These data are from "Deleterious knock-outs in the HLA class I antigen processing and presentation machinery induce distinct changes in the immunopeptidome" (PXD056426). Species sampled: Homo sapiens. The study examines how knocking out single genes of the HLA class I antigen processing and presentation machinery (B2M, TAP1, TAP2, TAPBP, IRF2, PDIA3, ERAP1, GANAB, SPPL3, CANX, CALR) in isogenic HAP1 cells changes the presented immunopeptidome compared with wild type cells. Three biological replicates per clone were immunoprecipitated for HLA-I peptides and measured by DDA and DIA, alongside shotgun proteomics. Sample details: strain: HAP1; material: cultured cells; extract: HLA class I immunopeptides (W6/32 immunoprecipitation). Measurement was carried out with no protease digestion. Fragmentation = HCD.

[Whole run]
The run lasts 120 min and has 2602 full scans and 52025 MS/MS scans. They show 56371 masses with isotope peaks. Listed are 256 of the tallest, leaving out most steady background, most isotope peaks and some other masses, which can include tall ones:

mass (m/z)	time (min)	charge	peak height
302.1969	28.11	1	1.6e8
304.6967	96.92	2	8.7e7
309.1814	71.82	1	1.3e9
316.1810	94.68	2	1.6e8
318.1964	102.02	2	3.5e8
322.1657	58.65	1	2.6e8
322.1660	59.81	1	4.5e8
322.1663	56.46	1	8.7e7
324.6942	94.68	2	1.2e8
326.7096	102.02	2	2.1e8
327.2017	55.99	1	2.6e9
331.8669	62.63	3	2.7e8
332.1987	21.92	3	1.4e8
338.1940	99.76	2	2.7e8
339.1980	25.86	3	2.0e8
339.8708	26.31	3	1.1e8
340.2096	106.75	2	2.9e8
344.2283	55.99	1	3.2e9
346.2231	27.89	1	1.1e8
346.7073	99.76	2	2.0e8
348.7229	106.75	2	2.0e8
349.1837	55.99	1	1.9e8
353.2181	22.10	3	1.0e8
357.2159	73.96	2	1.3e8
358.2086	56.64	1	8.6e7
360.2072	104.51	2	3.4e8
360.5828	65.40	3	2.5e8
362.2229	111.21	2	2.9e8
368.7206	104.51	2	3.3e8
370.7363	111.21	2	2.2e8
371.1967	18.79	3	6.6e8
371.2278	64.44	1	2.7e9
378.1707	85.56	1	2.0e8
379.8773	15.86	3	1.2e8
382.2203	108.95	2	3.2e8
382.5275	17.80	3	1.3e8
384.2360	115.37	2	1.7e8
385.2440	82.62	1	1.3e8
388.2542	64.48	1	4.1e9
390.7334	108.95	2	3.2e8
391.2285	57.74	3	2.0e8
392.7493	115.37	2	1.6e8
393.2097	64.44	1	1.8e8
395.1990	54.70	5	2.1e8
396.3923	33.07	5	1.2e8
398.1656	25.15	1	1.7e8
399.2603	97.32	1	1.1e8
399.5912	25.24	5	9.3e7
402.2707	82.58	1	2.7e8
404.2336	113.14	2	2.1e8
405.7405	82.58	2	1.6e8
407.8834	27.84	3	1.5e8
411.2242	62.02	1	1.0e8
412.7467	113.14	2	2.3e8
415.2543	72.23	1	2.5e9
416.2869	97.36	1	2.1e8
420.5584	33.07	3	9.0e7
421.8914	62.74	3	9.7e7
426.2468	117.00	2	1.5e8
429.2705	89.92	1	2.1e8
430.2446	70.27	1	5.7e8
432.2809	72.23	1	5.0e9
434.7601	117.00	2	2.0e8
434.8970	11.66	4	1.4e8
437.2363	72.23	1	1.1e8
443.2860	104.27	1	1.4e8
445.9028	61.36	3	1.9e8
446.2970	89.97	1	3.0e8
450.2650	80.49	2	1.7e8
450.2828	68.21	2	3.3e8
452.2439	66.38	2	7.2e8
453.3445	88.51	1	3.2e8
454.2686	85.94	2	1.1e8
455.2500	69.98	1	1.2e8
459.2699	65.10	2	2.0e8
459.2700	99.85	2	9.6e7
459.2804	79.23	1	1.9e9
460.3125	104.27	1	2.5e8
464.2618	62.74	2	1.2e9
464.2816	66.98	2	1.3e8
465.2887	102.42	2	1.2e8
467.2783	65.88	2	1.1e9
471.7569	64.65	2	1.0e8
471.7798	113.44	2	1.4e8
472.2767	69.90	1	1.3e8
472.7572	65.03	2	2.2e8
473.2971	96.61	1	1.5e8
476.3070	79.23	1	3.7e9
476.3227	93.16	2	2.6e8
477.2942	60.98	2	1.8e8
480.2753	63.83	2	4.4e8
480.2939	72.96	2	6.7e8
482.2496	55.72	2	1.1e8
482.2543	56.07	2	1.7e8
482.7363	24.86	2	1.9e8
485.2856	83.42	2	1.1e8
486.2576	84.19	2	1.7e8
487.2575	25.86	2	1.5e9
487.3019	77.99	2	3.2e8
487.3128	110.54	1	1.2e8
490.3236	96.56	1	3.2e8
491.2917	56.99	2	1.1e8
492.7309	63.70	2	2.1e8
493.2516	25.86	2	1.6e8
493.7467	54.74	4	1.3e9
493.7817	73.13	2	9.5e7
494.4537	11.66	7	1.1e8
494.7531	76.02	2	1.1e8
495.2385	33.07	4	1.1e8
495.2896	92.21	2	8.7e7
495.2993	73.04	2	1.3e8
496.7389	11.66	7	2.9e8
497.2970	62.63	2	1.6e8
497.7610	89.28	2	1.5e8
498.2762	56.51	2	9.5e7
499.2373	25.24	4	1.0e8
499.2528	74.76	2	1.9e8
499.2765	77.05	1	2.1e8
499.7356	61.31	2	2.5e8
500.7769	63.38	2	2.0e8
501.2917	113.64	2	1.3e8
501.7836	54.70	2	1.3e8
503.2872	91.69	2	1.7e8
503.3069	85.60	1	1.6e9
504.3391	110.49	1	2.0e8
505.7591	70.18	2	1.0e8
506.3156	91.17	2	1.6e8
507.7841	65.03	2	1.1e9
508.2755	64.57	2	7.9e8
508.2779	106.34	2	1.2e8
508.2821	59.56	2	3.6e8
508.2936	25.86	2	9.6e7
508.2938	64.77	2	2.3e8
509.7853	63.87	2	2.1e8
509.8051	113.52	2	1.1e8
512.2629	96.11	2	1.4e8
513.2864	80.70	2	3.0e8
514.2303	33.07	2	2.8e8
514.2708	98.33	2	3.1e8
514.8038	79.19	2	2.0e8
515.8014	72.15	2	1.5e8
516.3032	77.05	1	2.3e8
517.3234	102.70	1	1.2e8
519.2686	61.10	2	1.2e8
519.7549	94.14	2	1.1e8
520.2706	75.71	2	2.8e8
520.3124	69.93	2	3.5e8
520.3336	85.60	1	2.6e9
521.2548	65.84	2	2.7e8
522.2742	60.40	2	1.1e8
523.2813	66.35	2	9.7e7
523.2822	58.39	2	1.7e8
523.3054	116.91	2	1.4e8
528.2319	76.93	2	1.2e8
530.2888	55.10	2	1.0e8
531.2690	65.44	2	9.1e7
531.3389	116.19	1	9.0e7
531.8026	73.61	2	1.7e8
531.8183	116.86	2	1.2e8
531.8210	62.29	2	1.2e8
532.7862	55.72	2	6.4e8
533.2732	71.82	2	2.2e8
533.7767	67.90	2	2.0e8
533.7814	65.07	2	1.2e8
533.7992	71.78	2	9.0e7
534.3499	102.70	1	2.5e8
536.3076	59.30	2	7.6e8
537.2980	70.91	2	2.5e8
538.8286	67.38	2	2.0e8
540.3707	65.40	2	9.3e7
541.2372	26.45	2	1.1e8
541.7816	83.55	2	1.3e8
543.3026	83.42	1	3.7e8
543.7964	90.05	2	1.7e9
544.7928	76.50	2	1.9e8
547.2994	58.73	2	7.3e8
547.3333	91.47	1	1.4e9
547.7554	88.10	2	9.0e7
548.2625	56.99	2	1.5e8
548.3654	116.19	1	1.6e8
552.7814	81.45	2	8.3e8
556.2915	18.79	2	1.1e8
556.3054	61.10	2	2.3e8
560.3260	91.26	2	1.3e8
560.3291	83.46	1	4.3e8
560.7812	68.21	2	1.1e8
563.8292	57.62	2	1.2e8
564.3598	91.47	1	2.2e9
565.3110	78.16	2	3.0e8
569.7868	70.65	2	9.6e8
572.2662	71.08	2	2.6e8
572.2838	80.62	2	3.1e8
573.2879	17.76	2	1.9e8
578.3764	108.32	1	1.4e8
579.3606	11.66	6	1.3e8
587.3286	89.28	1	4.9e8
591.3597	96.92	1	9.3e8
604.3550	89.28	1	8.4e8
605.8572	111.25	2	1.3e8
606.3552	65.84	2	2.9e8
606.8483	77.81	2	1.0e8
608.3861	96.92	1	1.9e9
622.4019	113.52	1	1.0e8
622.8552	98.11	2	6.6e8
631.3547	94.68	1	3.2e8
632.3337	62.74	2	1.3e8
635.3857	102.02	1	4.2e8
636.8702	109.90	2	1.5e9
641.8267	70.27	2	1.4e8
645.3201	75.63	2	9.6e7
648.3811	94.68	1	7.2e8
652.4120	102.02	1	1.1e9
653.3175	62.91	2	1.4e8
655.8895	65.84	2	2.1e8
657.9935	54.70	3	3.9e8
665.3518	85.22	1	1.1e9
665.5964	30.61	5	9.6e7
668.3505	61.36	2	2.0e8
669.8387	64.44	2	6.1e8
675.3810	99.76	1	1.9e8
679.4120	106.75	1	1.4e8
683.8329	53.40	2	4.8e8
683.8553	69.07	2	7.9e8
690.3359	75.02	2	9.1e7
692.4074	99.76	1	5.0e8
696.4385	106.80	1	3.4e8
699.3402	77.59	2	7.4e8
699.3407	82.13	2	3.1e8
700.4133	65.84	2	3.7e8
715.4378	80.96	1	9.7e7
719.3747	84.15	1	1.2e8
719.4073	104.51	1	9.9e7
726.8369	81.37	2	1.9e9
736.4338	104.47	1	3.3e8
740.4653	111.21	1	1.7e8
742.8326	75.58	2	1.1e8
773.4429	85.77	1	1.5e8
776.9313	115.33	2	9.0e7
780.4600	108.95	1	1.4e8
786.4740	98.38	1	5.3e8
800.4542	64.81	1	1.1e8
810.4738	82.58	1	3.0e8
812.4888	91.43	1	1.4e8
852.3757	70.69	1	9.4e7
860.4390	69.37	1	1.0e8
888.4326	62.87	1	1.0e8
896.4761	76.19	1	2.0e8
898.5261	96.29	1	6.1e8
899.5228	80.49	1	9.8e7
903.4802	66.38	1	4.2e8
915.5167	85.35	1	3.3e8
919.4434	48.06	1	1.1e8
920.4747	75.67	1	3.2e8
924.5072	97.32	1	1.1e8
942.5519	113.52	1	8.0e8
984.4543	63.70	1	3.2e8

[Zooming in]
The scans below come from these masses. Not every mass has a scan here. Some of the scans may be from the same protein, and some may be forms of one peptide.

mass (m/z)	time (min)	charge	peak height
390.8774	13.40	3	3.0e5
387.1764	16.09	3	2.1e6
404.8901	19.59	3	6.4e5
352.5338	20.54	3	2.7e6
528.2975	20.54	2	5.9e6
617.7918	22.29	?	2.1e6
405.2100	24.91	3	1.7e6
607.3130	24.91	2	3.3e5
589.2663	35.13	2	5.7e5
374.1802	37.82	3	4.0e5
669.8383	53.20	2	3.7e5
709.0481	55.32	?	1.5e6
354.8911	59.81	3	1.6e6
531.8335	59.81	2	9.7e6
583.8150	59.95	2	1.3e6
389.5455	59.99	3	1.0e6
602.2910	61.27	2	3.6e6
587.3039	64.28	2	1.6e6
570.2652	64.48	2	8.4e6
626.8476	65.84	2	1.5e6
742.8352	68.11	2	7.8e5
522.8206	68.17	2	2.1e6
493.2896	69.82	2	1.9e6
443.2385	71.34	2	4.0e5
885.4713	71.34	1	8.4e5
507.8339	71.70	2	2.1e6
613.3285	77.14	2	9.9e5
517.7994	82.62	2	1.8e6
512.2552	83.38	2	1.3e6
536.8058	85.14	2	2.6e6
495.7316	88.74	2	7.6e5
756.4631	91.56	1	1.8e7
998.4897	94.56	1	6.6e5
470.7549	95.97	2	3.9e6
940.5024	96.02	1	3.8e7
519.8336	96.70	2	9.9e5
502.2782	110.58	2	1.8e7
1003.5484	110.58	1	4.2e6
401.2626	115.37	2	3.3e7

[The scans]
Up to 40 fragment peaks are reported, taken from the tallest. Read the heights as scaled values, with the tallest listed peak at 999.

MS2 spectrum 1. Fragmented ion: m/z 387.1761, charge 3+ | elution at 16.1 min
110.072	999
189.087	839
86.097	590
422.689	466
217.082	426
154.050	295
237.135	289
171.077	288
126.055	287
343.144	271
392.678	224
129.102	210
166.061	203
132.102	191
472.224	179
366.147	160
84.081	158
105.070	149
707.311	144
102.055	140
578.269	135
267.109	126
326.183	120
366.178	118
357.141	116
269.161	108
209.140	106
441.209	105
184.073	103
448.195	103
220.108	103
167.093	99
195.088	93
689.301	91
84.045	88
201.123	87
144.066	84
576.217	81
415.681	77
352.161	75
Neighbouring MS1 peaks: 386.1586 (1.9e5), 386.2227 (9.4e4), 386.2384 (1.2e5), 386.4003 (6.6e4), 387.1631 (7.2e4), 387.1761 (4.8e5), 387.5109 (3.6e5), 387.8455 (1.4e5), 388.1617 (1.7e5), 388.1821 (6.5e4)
Explained peaks:
132.102  y1 +L
269.161  y2 +H
326.183  y3 +G
441.209  y4 +D
578.269  y5 +H
707.311  y6 +E
422.689  y7^2 +H
472.224  y8^2 +V
217.082  b2 +SE
689.301  y6-H2O
189.087  a2
167.093  int(GH-CO)
195.088  int(GH)
209.140  int(VH-CO)
237.135  int(VH)
267.109  int(HE)
366.178  int(EVH)
84.045  imm(E-H2O)
86.097  imm(L/I)
102.055  imm(E)
110.072  imm(H)
Peptide call: SEVHEHDGHL
Probability correct: 99%
Also possible: n/a

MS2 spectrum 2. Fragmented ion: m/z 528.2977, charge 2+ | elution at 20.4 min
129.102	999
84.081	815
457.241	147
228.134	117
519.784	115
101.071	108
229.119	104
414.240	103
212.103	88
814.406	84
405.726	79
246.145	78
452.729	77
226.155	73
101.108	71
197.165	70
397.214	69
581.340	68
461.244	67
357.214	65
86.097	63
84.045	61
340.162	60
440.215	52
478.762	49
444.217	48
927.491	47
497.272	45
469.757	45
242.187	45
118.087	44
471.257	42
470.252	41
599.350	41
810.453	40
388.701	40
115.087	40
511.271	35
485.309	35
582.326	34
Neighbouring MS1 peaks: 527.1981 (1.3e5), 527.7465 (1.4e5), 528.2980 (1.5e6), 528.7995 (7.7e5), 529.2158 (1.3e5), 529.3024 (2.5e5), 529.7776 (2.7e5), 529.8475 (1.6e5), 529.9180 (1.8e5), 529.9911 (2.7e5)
Explained peaks:
118.087  y1 +V
246.145  y2 +Q
457.241  y4 +PN
814.406  y7 +DKN
927.491  y8 +L
242.187  b2 +KL
357.214  b3 +D
485.309  b4 +K
599.350  b5 +N
810.453  b7 +PN
405.726  b7^2
469.757  b8^2 +Q
228.134  y2-H2O
229.119  y2-NH3
440.215  y4-NH3
581.340  b5-H2O
582.326  b5-NH3
397.214  b7-NH3^2
461.244  b8-NH3^2
101.108  a1
519.784  precursor-NH3^2
340.162  int(PNQ)
471.257  int(LDKN)
84.045  imm(Q-NH3)
84.081  imm(K-NH3)
86.097  imm(L/I)
101.071  imm(Q)
Peptide call: KLDKNPNQV
Probability correct: 99%
Also possible: n/a

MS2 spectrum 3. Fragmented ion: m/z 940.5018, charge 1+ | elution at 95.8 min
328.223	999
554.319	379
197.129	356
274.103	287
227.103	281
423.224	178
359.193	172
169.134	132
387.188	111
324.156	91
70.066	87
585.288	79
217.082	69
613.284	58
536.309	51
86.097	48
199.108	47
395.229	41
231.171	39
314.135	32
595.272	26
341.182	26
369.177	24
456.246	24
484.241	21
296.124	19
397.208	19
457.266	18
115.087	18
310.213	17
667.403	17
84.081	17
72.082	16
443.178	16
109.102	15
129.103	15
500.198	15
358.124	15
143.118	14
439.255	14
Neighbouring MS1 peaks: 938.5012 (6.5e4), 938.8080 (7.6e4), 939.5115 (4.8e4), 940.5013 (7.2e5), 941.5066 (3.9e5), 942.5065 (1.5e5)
Explained peaks:
231.171  y2 +VL
328.223  y3 +P
457.266  y4 +E
554.319  y5 +P
667.403  y6 +L
217.082  b2 +SE
274.103  b3 +G
387.188  b4 +L
484.241  b5 +P
613.284  b6 +E
310.213  y3-H2O
439.255  y4-H2O
536.309  y5-H2O
369.177  b4-H2O
595.272  b6-H2O
359.193  a4
456.246  a5
585.288  a6
169.134  int(PV-CO)
197.129  int(PV)
199.108  int(PE-CO)
227.103  int(PE)
324.156  int(PEP)
397.208  int(EGLP)
423.224  int(PEPV)
70.066  imm(P)
72.082  imm(V)
86.097  imm(L/I)
Peptide call: SEGLPEPVL
Probability correct: 99%
Also possible: n/a

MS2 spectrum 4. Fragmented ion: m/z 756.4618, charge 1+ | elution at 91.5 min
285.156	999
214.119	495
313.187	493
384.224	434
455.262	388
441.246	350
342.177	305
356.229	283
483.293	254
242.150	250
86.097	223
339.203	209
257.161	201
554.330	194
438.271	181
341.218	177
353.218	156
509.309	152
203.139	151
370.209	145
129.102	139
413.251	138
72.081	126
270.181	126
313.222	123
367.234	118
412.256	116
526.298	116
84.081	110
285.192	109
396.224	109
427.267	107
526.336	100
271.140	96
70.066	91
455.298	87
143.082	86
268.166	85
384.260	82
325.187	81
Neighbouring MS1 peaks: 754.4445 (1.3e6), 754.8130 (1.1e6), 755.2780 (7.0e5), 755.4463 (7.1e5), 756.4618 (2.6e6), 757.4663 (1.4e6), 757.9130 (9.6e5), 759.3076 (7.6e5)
Explained peaks:
203.139  y2 +AL
143.082  b2 +AA
214.119  b3 +A
285.156  b4 +A
384.224  b5 +V
441.246  b6 +G
554.330  b7 +L
257.161  a4
356.229  a5
413.251  a6
526.336  a7
242.150  int(AAV)
270.181  int(VGL)
313.187  int(AAAV)
341.218  int(AVGL)
72.081  imm(V)
86.097  imm(L/I)
Peptide call: AAAAVGLAL
Probability correct: 80%
Also possible: LGAAAVAAL (5%); LGVAAAAAL (5%)
More than one peptide fits the precursor and some of the fragments.

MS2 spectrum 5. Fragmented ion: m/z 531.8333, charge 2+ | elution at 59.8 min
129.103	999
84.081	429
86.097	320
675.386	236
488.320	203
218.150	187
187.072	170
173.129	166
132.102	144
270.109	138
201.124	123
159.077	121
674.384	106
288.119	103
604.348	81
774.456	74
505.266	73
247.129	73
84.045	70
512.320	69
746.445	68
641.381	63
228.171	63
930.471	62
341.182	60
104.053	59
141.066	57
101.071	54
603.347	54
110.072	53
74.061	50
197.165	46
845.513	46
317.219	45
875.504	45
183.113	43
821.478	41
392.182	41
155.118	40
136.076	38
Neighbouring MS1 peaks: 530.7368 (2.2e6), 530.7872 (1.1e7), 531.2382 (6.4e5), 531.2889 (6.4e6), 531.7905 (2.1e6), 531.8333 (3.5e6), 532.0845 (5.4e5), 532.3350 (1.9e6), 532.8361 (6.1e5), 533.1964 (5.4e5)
Explained peaks:
218.150  y2 +KA
317.219  y3 +V
821.478  y7
746.445  b6
845.513  b7 +V
201.124  y2-NH3
84.045  imm(E-H2O)
84.081  imm(K-NH3)
86.097  imm(L/I)
136.076  imm(Y)
Peptide call: KLVEYIVKA
Probability correct: 90%
Also possible: n/a

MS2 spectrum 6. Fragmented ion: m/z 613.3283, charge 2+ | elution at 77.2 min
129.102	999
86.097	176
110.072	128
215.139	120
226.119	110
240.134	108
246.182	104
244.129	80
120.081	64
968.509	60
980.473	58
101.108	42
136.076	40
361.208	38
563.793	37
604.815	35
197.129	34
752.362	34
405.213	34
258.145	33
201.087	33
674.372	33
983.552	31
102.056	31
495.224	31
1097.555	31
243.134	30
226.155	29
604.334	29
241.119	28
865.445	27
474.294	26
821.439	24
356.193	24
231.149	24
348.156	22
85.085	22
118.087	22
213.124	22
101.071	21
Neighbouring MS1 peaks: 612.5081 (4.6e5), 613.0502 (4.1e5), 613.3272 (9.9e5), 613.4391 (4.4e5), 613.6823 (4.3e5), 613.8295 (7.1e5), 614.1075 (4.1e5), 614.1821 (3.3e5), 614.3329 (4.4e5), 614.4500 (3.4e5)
Explained peaks:
118.087  y1 +V
246.182  y2 +K
361.208  y3 +D
474.294  y4 +L
674.372  y6 +AE
821.439  y7 +F
968.509  y8 +F
1097.555  y9 +E
258.145  b2 +KE
405.213  b3 +F
752.362  b6 +FAE
865.445  b7 +L
980.473  b8 +D
240.134  b2-H2O
241.119  b2-NH3
101.108  a1
604.815  precursor-NH3^2
348.156  int(FAE)
495.224  int(EFFA)
86.097  imm(L/I)
102.056  imm(E)
120.081  imm(F)
Peptide call: KEFFAELDKV
Probability correct: 99%
Also possible: n/a

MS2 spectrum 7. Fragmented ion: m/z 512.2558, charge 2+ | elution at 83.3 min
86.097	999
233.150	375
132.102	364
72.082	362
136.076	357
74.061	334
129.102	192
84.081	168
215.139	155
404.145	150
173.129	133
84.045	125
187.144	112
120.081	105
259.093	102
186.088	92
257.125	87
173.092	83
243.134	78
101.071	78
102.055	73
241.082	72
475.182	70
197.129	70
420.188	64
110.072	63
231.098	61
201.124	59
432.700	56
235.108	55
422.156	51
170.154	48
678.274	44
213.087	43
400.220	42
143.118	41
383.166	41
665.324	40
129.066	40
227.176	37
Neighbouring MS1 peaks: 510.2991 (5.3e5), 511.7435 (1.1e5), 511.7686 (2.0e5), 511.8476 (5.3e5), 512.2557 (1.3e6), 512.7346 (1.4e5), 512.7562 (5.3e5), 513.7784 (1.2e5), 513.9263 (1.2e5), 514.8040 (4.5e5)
Explained peaks:
132.102  y1 +L
233.150  y2 +T
259.093  b2 +EE
422.156  b3 +Y
678.274  b6 +AGQ
215.139  y2-H2O
241.082  b2-H2O
404.145  b3-H2O
475.182  b4-H2O
102.055  a1
231.098  a2
129.066  int(AG)
186.088  int(GQ)
235.108  int(YA)
257.125  int(AGQ)
400.220  int(GQIT)
420.188  int(YAGQ)
74.061  imm(T)
84.045  imm(E-H2O)
86.097  imm(L/I)
101.071  imm(Q)
136.076  imm(Y)
Peptide call: EEYAGQITL
Probability correct: 99%
Also possible: n/a

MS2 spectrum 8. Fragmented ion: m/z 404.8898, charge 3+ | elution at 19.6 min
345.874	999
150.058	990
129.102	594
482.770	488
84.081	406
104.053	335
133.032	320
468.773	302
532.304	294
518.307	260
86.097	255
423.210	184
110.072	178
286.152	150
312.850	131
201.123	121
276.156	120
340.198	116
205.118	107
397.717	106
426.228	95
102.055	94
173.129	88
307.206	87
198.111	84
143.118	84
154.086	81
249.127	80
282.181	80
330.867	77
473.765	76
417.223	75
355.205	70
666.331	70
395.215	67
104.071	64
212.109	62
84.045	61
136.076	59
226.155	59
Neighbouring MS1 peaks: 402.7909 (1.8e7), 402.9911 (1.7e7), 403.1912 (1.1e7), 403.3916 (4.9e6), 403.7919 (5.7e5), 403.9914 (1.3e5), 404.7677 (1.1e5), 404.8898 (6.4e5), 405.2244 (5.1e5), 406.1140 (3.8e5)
Explained peaks:
150.058  y1 +M
249.127  y2 +V
286.152  b2 +RE
423.210  b3 +H
212.109  b3^2
276.156  b4^2 +K
666.331  b5 +D
397.717  b6^2 +K
426.228  b7^2 +G
482.770  b8^2 +L
532.304  b9^2 +V
417.223  b7-H2O^2
473.765  b8-H2O^2
395.215  a3
84.045  imm(E-H2O)
84.081  imm(K-NH3)
86.097  imm(L/I)
102.055  imm(E)
104.053  imm(M)
110.072  imm(H)
Peptide call: REHKDKGLVM
Probability correct: 99%
Also possible: n/a

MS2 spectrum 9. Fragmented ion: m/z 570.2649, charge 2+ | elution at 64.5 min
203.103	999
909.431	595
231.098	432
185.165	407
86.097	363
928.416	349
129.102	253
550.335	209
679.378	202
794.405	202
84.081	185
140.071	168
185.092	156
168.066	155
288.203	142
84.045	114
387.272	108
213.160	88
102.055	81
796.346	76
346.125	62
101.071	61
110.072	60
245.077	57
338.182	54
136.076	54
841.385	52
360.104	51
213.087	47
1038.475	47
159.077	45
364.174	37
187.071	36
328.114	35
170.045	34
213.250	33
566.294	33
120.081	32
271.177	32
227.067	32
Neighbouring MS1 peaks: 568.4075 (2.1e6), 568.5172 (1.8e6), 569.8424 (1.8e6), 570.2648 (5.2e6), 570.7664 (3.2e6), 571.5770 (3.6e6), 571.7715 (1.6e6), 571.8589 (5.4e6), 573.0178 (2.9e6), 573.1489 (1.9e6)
Explained peaks:
288.203  y2 +RL
387.272  y3 +V
550.335  y4 +Y
679.378  y5 +E
794.405  y6 +D
909.431  y7 +D
1038.475  y8 +E
231.098  b2 +TE
346.125  b3 +D
271.177  y2-NH3
213.087  b2-H2O
328.114  b3-H2O
203.103  a2
227.067  int(ED-H2O)
245.077  int(ED)
360.104  int(EDD)
84.045  imm(E-H2O)
86.097  imm(L/I)
102.055  imm(E)
136.076  imm(Y)
Peptide call: TEDDEYVRL
Probability correct: 99%
Also possible: n/a

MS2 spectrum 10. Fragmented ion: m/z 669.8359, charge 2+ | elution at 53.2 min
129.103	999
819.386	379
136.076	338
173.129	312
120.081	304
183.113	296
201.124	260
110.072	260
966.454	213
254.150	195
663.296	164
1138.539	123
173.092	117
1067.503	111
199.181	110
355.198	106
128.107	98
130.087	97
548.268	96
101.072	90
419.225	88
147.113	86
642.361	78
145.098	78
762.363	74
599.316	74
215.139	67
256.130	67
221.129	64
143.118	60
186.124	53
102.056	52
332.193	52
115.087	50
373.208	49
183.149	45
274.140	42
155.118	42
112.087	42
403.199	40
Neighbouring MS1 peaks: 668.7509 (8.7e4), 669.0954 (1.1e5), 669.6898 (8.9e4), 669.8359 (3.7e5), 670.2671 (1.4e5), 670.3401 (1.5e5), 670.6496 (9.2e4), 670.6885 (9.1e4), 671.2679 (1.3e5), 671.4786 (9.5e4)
Explained peaks: -
Peptide call: unknown

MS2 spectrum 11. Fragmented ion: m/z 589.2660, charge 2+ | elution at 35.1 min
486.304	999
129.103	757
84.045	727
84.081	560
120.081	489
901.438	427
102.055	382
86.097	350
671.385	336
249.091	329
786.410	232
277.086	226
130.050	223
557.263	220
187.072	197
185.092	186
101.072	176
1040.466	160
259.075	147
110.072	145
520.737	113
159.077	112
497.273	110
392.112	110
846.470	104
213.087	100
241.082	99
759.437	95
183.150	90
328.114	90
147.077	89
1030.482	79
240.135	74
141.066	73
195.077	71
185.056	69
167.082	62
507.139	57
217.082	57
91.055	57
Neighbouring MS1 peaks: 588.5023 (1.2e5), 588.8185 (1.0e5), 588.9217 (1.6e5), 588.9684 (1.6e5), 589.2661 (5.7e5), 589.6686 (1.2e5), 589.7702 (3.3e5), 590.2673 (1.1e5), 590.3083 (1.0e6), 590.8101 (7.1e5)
Explained peaks:
486.304  y4
671.385  y6 +GQ
786.410  y7 +D
901.438  y8 +D
1030.482  y9 +E
277.086  b2 +M[+15.9949]E
392.112  b3 +D
507.139  b4 +D
213.087  b2-CH4SO
259.075  b2-H2O
328.114  b3-CH4SO
249.091  a2
557.263  precursor-CH4SO^2
84.045  imm(E-H2O)
86.097  imm(L/I)
101.072  imm(Q)
102.055  imm(E)
Peptide call: M[+15.9949]EDDGQPRTL
Probability correct: 99%
Also possible: n/a

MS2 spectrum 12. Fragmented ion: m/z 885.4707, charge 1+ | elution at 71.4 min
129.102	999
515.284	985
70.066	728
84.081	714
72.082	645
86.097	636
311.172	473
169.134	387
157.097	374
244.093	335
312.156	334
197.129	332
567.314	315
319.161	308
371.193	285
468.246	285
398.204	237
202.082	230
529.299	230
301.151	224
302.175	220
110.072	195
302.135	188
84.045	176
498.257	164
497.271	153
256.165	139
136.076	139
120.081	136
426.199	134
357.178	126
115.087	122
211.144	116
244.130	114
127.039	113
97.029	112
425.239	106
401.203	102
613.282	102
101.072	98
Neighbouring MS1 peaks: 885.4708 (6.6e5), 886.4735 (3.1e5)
Explained peaks:
319.161  y3 +NSV
515.284  y5 +PV
157.097  b2 +GV
256.165  b3 +V
371.193  b4 +D
468.246  b5 +P
567.314  b6 +V
301.151  y3-H2O
401.203  y4-NH3
497.271  y5-H2O
498.257  y5-NH3
613.282  y6-NH3
129.102  a2
169.134  int(PV-CO)
197.129  int(PV)
202.082  int(NS)
311.172  int(PVN)
312.156  int(VDP)
398.204  int(PVNS)
426.199  int(DPVN)
70.066  imm(P)
72.082  imm(V)
Peptide call: GVVDPVNSV
Probability correct: 99%
Also possible: n/a

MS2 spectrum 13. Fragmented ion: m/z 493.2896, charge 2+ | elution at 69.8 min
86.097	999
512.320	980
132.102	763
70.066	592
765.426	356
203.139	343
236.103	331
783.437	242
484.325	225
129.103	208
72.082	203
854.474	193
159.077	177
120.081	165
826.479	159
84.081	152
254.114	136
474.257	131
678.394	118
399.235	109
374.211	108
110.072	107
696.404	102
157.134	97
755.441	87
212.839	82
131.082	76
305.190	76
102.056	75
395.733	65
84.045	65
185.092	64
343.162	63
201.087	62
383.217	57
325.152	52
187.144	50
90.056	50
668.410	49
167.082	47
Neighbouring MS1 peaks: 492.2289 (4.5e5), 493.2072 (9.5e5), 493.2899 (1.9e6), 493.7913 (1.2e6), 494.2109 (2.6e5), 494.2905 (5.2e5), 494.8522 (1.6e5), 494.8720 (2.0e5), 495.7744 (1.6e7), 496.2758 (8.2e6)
Explained peaks:
132.102  y1 +L
203.139  y2 +A
474.257  y5 +PSS
399.235  b3 +REI
512.320  b4 +I
305.190  b5^2 +P
696.404  b6 +S
783.437  b7 +S
854.474  b8 +A
678.394  b6-H2O
765.426  b7-H2O
383.217  b7-H2O^2
484.325  a4
668.410  a6
755.441  a7
826.479  a8
131.082  int(SA-CO)
159.077  int(SA)
167.082  int(PS-H2O)
185.092  int(PS)
343.162  int(PSSA)
70.066  imm(P)
84.045  imm(E-H2O)
86.097  imm(L/I)
102.056  imm(E)
Peptide call: REIIPSSAL
Probability correct: 99%
Also possible: n/a

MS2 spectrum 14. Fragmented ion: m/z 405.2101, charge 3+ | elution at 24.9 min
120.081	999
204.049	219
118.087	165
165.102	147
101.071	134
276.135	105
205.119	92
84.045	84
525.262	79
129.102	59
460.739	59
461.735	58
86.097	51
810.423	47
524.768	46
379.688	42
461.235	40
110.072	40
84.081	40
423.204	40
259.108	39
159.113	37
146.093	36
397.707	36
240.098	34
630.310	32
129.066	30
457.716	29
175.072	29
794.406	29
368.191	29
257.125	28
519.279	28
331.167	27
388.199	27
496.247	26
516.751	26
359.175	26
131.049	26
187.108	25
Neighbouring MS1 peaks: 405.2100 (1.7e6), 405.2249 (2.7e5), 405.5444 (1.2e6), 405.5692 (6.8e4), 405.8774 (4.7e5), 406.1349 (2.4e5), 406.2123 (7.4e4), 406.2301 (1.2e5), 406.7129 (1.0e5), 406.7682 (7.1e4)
Explained peaks:
118.087  y1 +V
205.119  y2 +S
810.423  y7
276.135  b2 +FQ
794.406  b6
397.707  b6^2
461.735  b7^2 +Q
187.108  y2-H2O
460.739  y8-H2O^2
461.235  y8-NH3^2
524.768  y9-H2O^2
525.262  y9-NH3^2
259.108  b2-NH3
496.247  b8-H2O^2
175.072  int(SS)
257.125  int(QQ)
519.279  int(QPRH)
84.045  imm(Q-NH3)
101.071  imm(Q)
110.072  imm(H)
120.081  imm(F)
Peptide call: FQQPRHQSSV
Probability correct: 99%
Also possible: n/a

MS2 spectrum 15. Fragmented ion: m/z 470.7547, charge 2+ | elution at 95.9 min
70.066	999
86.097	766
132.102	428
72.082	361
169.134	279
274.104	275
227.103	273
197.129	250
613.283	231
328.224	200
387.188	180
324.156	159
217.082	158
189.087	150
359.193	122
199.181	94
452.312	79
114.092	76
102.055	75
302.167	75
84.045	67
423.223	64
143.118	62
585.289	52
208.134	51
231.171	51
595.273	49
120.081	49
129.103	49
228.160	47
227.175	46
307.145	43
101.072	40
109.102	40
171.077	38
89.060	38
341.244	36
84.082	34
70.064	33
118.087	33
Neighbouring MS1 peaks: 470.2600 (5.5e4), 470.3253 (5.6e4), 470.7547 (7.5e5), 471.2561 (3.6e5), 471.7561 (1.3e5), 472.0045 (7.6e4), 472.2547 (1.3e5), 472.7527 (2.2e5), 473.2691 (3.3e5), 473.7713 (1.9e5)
The same neutral mass as scan 3, in a different charge state and at about the same time. The peaks in common include that scan's b2, b3, b4, b6, y2 and y3.
Explained peaks:
132.102  y1 +L
231.171  y2 +V
328.224  y3 +P
217.082  b2 +SE
274.104  b3 +G
387.188  b4 +L
613.283  b6 +PE
114.092  y1-H2O
595.273  b6-H2O
189.087  a2
359.193  a4
585.289  a6
169.134  int(PV-CO)
197.129  int(PV)
227.103  int(PE)
324.156  int(PEP)
423.223  int(PEPV)
70.066  imm(P)
72.082  imm(V)
84.045  imm(E-H2O)
86.097  imm(L/I)
102.055  imm(E)
Peptide call: SEGLPEPVL
Probability correct: 95%
Also possible: n/a

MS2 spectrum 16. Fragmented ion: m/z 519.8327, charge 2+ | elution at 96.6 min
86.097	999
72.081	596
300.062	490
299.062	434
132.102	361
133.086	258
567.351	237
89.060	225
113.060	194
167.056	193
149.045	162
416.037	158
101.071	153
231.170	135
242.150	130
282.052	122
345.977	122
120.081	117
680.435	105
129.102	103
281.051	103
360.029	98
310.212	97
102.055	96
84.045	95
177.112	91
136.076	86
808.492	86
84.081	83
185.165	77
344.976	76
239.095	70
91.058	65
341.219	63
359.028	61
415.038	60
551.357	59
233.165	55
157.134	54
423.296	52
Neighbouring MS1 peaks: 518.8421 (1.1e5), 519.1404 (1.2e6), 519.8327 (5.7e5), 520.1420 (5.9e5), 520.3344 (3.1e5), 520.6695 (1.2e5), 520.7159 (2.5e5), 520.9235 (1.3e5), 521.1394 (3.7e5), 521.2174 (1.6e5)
Explained peaks:
132.102  y1 +L
231.170  y2 +V
567.351  b5
680.435  b6 +I
808.492  b7 +Q
341.219  y3-H2O
310.212  int(PLV)
423.296  int(PLVI)
551.357  int(PLVIQ)
72.081  imm(V)
84.045  imm(E-H2O)
84.081  imm(K-NH3)
86.097  imm(L/I)
101.071  imm(Q)
102.055  imm(E)
Peptide call: KEPLVIQVL
Probability correct: 98%
Also possible: n/a

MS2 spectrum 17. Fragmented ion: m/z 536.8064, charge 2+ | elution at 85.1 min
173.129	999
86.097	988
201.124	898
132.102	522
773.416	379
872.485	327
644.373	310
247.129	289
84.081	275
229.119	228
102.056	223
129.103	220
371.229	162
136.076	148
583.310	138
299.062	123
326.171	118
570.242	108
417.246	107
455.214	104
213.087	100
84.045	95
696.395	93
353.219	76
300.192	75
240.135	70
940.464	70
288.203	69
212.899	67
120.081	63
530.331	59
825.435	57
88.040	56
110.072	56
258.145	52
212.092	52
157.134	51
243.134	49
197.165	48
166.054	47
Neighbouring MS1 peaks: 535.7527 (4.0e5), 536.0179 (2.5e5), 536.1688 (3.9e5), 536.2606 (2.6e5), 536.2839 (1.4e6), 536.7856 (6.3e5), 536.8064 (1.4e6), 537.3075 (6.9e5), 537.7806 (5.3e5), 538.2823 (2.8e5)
Explained peaks:
132.102  y1 +L
288.203  y2 +R
417.246  y3 +E
530.331  y4 +I
644.373  y5 +N
773.416  y6 +E
872.485  y7 +V
201.124  b2 +SL
300.192  b3 +V
173.129  a2
229.119  int(VE)
243.134  int(IE)
84.045  imm(E-H2O)
86.097  imm(L/I)
102.056  imm(E)
Peptide call: SLVENIERL
Probability correct: 99%
Also possible: n/a

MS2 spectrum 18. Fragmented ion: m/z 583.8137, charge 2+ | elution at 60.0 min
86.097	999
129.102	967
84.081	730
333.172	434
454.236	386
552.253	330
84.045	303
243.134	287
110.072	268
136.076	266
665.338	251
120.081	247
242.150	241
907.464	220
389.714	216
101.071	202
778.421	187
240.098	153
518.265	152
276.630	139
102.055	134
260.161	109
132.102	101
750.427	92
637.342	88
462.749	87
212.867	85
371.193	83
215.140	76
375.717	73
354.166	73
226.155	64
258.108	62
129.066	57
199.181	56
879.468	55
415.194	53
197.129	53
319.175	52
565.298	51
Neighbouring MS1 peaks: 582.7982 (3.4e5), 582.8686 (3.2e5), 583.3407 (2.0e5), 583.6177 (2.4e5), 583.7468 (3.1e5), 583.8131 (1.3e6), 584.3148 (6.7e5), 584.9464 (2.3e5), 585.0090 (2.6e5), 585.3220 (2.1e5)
Explained peaks:
132.102  y1 +L
260.161  y2 +Q
415.194  b3 +REE
552.253  b4 +H
276.630  b4^2
665.338  b5 +L
333.172  b5^2
778.421  b6 +L
389.714  b6^2
907.464  b7 +E
454.236  b7^2
518.265  b8^2 +Q
242.150  y2-H2O
243.134  y2-NH3
371.193  y3-H2O
637.342  a5
750.427  a6
879.468  a7
240.098  int(EQ-H2O)
258.108  int(EQ)
84.045  imm(E-H2O)
86.097  imm(L/I)
101.071  imm(Q)
102.055  imm(E)
110.072  imm(H)
Peptide call: REEHLLEQL
Probability correct: 99%
Also possible: n/a

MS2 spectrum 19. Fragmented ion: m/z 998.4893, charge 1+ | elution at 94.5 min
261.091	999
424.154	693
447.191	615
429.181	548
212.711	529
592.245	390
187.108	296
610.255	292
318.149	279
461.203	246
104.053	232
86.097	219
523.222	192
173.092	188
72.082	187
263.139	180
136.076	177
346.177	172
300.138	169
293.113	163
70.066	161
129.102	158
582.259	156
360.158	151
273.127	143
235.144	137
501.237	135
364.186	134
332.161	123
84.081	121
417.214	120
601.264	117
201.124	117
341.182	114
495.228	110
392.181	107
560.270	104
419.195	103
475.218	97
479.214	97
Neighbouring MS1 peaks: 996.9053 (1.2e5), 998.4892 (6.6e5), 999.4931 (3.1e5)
Explained peaks:
187.108  b2 +SV
318.149  b3 +M
447.191  b4 +E
610.255  b5 +Y
429.181  b4-H2O
592.245  b5-H2O
419.195  a4
582.259  a5
346.177  int(YVT-H2O)
360.158  int(VME)
364.186  int(YVT)
392.181  int(EYV)
424.154  int(MEY)
523.222  int(VMEY)
72.082  imm(V)
104.053  imm(M)
136.076  imm(Y)
Peptide call: SVMEYVTAV
Probability correct: 95%
Also possible: n/a

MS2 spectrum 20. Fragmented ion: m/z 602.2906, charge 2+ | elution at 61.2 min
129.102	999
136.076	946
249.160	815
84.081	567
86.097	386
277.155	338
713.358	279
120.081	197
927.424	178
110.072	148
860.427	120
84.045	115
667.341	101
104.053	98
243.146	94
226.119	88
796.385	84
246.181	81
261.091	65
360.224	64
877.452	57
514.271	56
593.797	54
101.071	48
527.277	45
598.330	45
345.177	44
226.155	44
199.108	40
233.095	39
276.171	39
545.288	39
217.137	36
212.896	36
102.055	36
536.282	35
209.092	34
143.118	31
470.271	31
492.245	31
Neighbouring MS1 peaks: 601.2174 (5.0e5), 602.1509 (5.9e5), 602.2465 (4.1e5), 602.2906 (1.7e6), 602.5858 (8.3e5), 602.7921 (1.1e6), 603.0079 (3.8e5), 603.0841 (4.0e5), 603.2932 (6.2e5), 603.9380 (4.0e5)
Explained peaks:
246.181  y2 +KV
360.224  y3 +N
667.341  y6 +GSY
796.385  y7 +E
927.424  y8 +M
277.155  b2 +YL
249.160  a2
233.095  int(ME-CO)
243.146  int(NK)
261.091  int(ME)
84.045  imm(E-H2O)
84.081  imm(K-NH3)
86.097  imm(L/I)
102.055  imm(E)
104.053  imm(M)
136.076  imm(Y)
Peptide call: YLMEGSYNKV
Probability correct: 99%
Also possible: n/a

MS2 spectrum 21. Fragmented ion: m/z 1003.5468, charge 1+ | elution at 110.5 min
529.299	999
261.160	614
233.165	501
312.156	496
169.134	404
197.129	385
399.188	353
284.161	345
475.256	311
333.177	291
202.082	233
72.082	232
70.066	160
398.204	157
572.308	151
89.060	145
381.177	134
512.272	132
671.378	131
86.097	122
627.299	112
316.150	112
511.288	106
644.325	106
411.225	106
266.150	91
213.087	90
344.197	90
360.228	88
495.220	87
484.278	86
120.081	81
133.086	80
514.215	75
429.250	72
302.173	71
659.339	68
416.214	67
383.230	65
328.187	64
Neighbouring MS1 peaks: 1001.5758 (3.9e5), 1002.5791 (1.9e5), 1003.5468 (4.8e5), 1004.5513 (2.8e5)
Explained peaks:
333.177  y3 +SNL
529.299  y5 +PV
644.325  y6 +D
261.160  b2 +FI
360.228  b3 +V
475.256  b4 +D
572.308  b5 +P
671.378  b6 +V
511.288  y5-H2O
512.272  y5-NH3
627.299  y6-NH3
233.165  a2
169.134  int(PV-CO)
197.129  int(PV)
202.082  int(SN)
213.087  int(DP)
266.150  int(PVS-H2O)
284.161  int(PVS)
312.156  int(VDP)
328.187  int(IVD)
398.204  int(PVSN)
399.188  int(DPVS)
411.225  int(VDPV)
70.066  imm(P)
72.082  imm(V)
86.097  imm(L/I)
120.081  imm(F)
Peptide call: FIVDPVSNL
Probability correct: 99%
Also possible: n/a

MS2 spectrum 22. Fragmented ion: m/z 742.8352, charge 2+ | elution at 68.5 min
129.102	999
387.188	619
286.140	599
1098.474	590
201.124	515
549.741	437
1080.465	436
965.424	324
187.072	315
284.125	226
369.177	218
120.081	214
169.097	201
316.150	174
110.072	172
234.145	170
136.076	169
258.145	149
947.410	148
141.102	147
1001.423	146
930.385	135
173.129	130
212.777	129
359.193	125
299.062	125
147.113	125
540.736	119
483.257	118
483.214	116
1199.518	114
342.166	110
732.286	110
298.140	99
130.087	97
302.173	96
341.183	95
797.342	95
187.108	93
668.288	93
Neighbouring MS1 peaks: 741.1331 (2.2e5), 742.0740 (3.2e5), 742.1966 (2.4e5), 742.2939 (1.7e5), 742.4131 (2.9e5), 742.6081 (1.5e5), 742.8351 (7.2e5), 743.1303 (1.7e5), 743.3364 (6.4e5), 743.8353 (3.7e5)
Explained peaks: -
Peptide call: not identified

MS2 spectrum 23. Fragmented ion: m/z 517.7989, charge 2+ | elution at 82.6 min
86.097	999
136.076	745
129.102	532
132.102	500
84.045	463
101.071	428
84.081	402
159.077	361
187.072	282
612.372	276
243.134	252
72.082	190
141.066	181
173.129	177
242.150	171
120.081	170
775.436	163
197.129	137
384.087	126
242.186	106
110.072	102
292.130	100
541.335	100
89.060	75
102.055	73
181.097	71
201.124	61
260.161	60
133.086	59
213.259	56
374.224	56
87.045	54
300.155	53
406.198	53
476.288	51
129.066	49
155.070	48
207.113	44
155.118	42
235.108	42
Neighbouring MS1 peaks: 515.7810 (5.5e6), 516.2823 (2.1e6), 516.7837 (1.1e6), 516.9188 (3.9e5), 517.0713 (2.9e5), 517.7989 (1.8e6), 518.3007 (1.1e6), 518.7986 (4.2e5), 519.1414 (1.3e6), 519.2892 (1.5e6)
Explained peaks:
132.102  y1 +L
260.161  y2 +Q
187.072  b2 +GE
300.155  b3 +L
541.335  b5 +KI
612.372  b6 +A
775.436  b7 +Y
242.150  y2-H2O
243.134  y2-NH3
406.198  y3-NH3
159.077  a2
207.113  int(AY-CO)
235.108  int(AY)
242.186  int(LK)
292.130  int(YQ)
476.288  int(KIAY)
84.045  imm(E-H2O)
84.081  imm(K-NH3)
86.097  imm(L/I)
101.071  imm(Q)
102.055  imm(E)
136.076  imm(Y)
Peptide call: GELKIAYQL
Probability correct: 99%
Also possible: n/a

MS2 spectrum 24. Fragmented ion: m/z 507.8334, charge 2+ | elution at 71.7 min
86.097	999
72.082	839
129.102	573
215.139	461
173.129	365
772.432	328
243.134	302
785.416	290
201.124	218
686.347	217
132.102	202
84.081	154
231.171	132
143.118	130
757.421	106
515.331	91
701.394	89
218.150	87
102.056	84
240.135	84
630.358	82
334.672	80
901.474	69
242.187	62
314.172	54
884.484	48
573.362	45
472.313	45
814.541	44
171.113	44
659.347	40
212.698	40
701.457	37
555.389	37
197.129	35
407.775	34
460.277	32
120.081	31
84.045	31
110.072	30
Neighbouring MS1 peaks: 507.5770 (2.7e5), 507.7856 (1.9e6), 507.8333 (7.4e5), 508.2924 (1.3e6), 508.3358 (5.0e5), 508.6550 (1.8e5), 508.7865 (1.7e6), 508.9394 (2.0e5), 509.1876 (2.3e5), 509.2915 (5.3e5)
Explained peaks:
218.150  y2 +KA
460.277  y4 +IE
573.362  y5 +I
701.457  y6 +K
814.541  y7 +L
407.775  y7^2
201.124  b2 +SL
555.389  b5 +LKI
173.129  a2
84.045  imm(E-H2O)
84.081  imm(K-NH3)
86.097  imm(L/I)
102.056  imm(E)
Peptide call: SLLKIIEKA
Probability correct: 80%
Also possible: VTLKLAKLE (10%)
More than one peptide fits the precursor and some of the fragments.

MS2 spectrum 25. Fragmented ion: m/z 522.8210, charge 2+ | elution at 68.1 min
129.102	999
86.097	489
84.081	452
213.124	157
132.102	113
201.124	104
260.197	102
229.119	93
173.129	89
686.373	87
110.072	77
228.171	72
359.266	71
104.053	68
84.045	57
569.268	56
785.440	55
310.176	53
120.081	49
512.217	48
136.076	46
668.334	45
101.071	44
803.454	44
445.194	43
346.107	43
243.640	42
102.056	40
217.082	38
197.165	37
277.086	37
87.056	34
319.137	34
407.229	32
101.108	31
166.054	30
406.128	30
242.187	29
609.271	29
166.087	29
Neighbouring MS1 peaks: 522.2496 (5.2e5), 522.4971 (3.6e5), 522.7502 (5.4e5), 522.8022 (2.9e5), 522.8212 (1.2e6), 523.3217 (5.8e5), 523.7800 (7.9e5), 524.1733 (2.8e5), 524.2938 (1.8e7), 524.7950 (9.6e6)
Explained peaks:
260.197  y2 +LK
359.266  y3 +V
803.454  y7
242.187  b2 +KL
686.373  b6
785.440  b7 +V
129.102  y1-H2O
101.108  a1
445.194  int(VTED)
84.045  imm(E-H2O)
84.081  imm(K-NH3)
86.097  imm(L/I)
102.056  imm(E)
Peptide call: KLVTEDVLK
Probability correct: 85%
Also possible: n/a

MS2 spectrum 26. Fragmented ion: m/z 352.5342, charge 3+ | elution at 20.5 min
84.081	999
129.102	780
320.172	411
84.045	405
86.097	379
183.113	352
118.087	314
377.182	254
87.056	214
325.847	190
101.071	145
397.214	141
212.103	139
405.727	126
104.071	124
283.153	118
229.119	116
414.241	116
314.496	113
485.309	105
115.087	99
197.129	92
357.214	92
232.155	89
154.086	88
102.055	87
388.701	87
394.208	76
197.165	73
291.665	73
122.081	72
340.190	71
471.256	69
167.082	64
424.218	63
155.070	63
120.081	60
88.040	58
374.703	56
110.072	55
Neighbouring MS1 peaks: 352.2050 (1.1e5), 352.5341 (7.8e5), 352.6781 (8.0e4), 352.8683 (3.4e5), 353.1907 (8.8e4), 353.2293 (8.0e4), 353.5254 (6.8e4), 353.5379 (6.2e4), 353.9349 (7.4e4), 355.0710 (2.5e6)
The same neutral mass as scan 2, in a different charge state and at about the same time. Shared peaks include that scan's b3, b4, b7^2 and y1.
Explained peaks:
118.087  y1 +V
357.214  b3 +KLD
485.309  b4 +K
405.727  b7^2 +NPN
229.119  y2-NH3
340.190  b3-NH3
291.665  b5-NH3^2
397.214  b7-NH3^2
471.256  int(LDKN)
84.045  imm(Q-NH3)
84.081  imm(K-NH3)
86.097  imm(L/I)
87.056  imm(N)
88.040  imm(D)
101.071  imm(Q)
Peptide call: KLDKNPNQV
Probability correct: 99%
Also possible: n/a

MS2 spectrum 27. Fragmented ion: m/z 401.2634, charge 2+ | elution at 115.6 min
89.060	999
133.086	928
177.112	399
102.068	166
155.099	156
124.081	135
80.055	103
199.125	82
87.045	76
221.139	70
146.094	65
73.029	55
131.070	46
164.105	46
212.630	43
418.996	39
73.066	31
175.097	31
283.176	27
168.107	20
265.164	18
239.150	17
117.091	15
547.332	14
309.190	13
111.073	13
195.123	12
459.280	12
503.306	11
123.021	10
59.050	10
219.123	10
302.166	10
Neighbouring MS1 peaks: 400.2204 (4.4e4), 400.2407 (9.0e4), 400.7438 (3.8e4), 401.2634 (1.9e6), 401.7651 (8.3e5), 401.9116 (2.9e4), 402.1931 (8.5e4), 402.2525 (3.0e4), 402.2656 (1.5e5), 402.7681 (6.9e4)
Explained peaks: -
Peptide call: no confident match

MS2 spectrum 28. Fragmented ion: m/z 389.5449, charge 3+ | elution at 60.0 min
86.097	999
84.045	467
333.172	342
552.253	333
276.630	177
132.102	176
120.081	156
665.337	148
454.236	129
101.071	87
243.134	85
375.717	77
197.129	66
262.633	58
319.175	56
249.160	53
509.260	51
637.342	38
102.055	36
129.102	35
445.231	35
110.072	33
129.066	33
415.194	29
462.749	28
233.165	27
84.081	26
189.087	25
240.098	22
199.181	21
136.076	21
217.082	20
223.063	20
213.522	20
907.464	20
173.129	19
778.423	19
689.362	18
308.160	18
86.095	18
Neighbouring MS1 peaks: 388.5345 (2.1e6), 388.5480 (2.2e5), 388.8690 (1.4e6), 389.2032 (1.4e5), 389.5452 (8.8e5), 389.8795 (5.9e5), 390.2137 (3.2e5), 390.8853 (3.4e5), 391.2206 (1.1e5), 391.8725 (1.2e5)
Same neutral mass as scan 18, in a different charge state and at about the same time. Recurring here: scan 18's b4, b4^2, b5, b5^2, b6, b7, b7^2 and y1.
Explained peaks:
132.102  y1 +L
415.194  b3 +REE
552.253  b4 +H
276.630  b4^2
665.337  b5 +L
333.172  b5^2
778.423  b6 +L
907.464  b7 +E
454.236  b7^2
243.134  y2-NH3
445.231  b7-H2O^2
509.260  b8-H2O^2
637.342  a5
84.045  imm(E-H2O)
86.097  imm(L/I)
101.071  imm(Q)
102.055  imm(E)
110.072  imm(H)
Peptide call: REEHLLEQL
Probability correct: 99%
Also possible: n/a

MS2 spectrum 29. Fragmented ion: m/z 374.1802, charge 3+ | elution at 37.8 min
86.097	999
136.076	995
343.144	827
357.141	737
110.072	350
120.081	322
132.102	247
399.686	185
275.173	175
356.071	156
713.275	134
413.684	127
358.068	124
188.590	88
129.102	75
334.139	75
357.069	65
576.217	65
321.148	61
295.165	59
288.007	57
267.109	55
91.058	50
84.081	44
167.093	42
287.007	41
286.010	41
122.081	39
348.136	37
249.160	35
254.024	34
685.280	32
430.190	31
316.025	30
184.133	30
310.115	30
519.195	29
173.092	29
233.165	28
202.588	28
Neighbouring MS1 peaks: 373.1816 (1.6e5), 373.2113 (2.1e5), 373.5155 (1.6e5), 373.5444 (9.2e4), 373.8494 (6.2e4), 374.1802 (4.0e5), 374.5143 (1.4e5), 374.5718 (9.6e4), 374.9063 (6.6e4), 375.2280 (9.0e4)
Explained peaks:
132.102  y1 +L
295.165  y2 +Y
267.109  b2 +HE
202.588  b3^2 +H
519.195  b4 +D
576.217  b5 +G
713.275  b6 +H
357.141  b6^2
413.684  b7^2 +L
348.136  b6-H2O^2
685.280  a6
310.115  int(HDG)
86.097  imm(L/I)
110.072  imm(H)
136.076  imm(Y)
Peptide call: HEHDGHLYL
Probability correct: 99%
Also possible: n/a

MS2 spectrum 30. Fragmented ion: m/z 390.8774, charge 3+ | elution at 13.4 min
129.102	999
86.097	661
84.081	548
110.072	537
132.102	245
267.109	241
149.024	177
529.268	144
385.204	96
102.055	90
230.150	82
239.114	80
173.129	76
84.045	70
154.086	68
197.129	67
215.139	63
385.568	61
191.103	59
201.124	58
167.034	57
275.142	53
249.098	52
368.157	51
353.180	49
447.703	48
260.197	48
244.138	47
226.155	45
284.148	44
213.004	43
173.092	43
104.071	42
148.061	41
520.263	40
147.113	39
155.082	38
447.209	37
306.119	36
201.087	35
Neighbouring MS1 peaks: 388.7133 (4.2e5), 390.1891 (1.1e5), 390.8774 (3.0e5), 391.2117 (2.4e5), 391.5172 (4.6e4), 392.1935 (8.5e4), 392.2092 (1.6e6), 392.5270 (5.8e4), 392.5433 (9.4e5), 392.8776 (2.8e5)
Explained peaks:
132.102  y1 +L
260.197  y2 +K
267.109  b2 +HE
368.157  b3 +T
284.148  b5^2 +KA
520.263  b9^2
249.098  b2-H2O
275.142  b5-H2O^2
447.209  b8-H2O^2
447.703  b8-NH3^2
239.114  a2
385.204  precursor-NH3^3
173.092  int(AE-CO)
201.087  int(AE)
230.150  int(TK)
84.045  imm(E-H2O)
84.081  imm(K-NH3)
86.097  imm(L/I)
102.055  imm(E)
110.072  imm(H)
Peptide call: HETKAENTKL
Probability correct: 99%
Also possible: n/a

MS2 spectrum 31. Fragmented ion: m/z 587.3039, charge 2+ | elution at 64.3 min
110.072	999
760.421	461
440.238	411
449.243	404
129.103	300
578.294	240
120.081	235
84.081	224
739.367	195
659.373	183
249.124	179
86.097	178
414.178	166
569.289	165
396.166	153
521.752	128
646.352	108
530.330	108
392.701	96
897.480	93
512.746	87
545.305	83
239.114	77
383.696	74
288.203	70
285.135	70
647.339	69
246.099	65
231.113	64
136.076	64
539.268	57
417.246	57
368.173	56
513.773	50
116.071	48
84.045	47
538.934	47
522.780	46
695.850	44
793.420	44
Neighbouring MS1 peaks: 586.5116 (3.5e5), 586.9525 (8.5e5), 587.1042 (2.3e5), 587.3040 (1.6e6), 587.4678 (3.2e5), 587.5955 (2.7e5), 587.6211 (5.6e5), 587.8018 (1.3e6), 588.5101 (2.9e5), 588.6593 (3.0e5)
Explained peaks:
288.203  y2 +RL
417.246  y3 +E
530.330  y4 +L
659.373  y5 +E
760.421  y6 +T
897.480  y7 +H
449.243  y7^2
522.780  y8^2 +F
414.178  b3 +EFH
521.752  b8^2
440.238  y7-H2O^2
513.773  y8-H2O^2
396.166  b3-H2O
512.746  b8-H2O^2
249.124  a2
578.294  precursor-H2O^2
239.114  int(HT)
285.135  int(FH)
84.045  imm(E-H2O)
86.097  imm(L/I)
110.072  imm(H)
120.081  imm(F)
Peptide call: EFHTELERL
Probability correct: 99%
Also possible: n/a

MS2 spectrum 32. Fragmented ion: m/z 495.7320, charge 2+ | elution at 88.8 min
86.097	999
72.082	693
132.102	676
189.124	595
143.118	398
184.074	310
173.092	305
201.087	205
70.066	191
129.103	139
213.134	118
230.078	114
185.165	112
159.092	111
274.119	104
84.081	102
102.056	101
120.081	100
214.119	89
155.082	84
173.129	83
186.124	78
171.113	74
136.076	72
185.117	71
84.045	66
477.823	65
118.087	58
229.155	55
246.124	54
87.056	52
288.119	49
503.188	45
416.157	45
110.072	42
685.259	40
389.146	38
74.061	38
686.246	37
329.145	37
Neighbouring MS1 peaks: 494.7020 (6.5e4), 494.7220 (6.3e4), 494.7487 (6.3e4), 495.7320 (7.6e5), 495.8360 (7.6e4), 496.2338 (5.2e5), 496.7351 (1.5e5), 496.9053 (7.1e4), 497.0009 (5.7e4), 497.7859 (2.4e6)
Explained peaks:
132.102  y1 +L
189.124  y2 +G
201.087  b2 +AE
288.119  b3 +S
171.113  y2-H2O
685.259  b6-H2O
686.246  b6-NH3
173.092  a2
186.124  int(NV-CO)
214.119  int(NV)
230.078  int(DN)
246.124  int(SW-CO)
274.119  int(SW)
329.145  int(DNV)
389.146  int(SWD)
416.157  int(WDN)
503.188  int(SWDN)
72.082  imm(V)
84.045  imm(E-H2O)
86.097  imm(L/I)
87.056  imm(N)
102.056  imm(E)
159.092  imm(W)
Peptide call: AESWDNVGL
Probability correct: 95%
Also possible: n/a

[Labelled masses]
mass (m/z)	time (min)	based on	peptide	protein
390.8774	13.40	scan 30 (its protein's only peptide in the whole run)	HETKAENTKL	CRACR2A (rests on one peptide)
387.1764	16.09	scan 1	SEVHEHDGHL	APMAP
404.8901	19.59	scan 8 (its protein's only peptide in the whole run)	REHKDKGLVM	ZNF687 (rests on one peptide)
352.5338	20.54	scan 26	KLDKNPNQV	CASP8AP2
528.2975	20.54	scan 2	KLDKNPNQV	CASP8AP2
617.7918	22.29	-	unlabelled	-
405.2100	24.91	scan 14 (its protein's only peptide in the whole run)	FQQPRHQSSV	CCDC126 (rests on one peptide)
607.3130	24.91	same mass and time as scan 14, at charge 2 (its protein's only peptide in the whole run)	FQQPRHQSSV	CCDC126 (rests on one peptide)
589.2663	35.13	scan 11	M[+15.9949]EDDGQPRTL	TIAL1
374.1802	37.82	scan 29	HEHDGHLYL	APMAP
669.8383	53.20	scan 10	unlabelled	-
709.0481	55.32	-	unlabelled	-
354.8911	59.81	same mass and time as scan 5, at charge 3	KLVEYIVKA	PWWP3A
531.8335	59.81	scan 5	KLVEYIVKA	PWWP3A
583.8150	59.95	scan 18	REEHLLEQL	TRIM26
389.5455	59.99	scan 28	REEHLLEQL	TRIM26
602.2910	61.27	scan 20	YLMEGSYNKV	PSMD8
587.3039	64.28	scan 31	EFHTELERL	PSMD8
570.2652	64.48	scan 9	TEDDEYVRL	PLD6
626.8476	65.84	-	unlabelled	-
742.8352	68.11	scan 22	unlabelled	-
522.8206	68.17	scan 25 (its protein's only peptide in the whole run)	KLVTEDVLK	ZYG11A (rests on one peptide)
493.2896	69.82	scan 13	REIIPSSAL	FBXO30
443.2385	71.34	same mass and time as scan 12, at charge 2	GVVDPVNSV	DSP
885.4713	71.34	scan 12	GVVDPVNSV	DSP
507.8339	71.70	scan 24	SLLKIIEKA (uncertain)	LTN1, if the peptide is right
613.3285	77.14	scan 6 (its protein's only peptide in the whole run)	KEFFAELDKV	AFF4 (rests on one peptide)
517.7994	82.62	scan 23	GELKIAYQL	COPB2
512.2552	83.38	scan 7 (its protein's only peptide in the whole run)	EEYAGQITL	RALGPS2 (rests on one peptide)
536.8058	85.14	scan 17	SLVENIERL	TRIM26
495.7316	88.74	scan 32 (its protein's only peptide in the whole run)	AESWDNVGL	NIF3L1 (rests on one peptide)
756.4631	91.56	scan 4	AAAAVGLAL (uncertain)	PLD6, if the peptide is right
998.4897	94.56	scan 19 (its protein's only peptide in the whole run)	SVMEYVTAV	KANSL3 (rests on one peptide)
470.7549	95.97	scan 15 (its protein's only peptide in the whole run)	SEGLPEPVL	MRPL4 (rests on one peptide)
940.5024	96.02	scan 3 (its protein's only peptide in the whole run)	SEGLPEPVL	MRPL4 (rests on one peptide)
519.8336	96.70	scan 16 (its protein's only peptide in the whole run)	KEPLVIQVL	PDZD4 (rests on one peptide)
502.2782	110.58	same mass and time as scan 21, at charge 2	FIVDPVSNL	DSP
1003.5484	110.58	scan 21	FIVDPVSNL	DSP
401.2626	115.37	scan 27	unlabelled	-

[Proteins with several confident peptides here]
- Scans 1 and 29: 2 peptides of Adipocyte plasma membrane-associated protein (APMAP, Q9HDC9). These scans cover residues 389-400 of its 416 residues.
- Scans 12 and 21: 2 peptides of Desmoplakin (DSP, P15924). These scans cover residues 2133-2141 and 2300-2308 of its 2871 residues.
- Scans 17, 18 and 28: 2 peptides of Tripartite motif-containing protein 26 (TRIM26, Q12899). These scans cover residues 73-81 and 202-210 of its 539 residues.
- Scans 20 and 31: 2 peptides of 26S proteasome non-ATPase regulatory subunit 8 (PSMD8, P48556). These scans cover residues 207-215 and 235-244 of its 350 residues.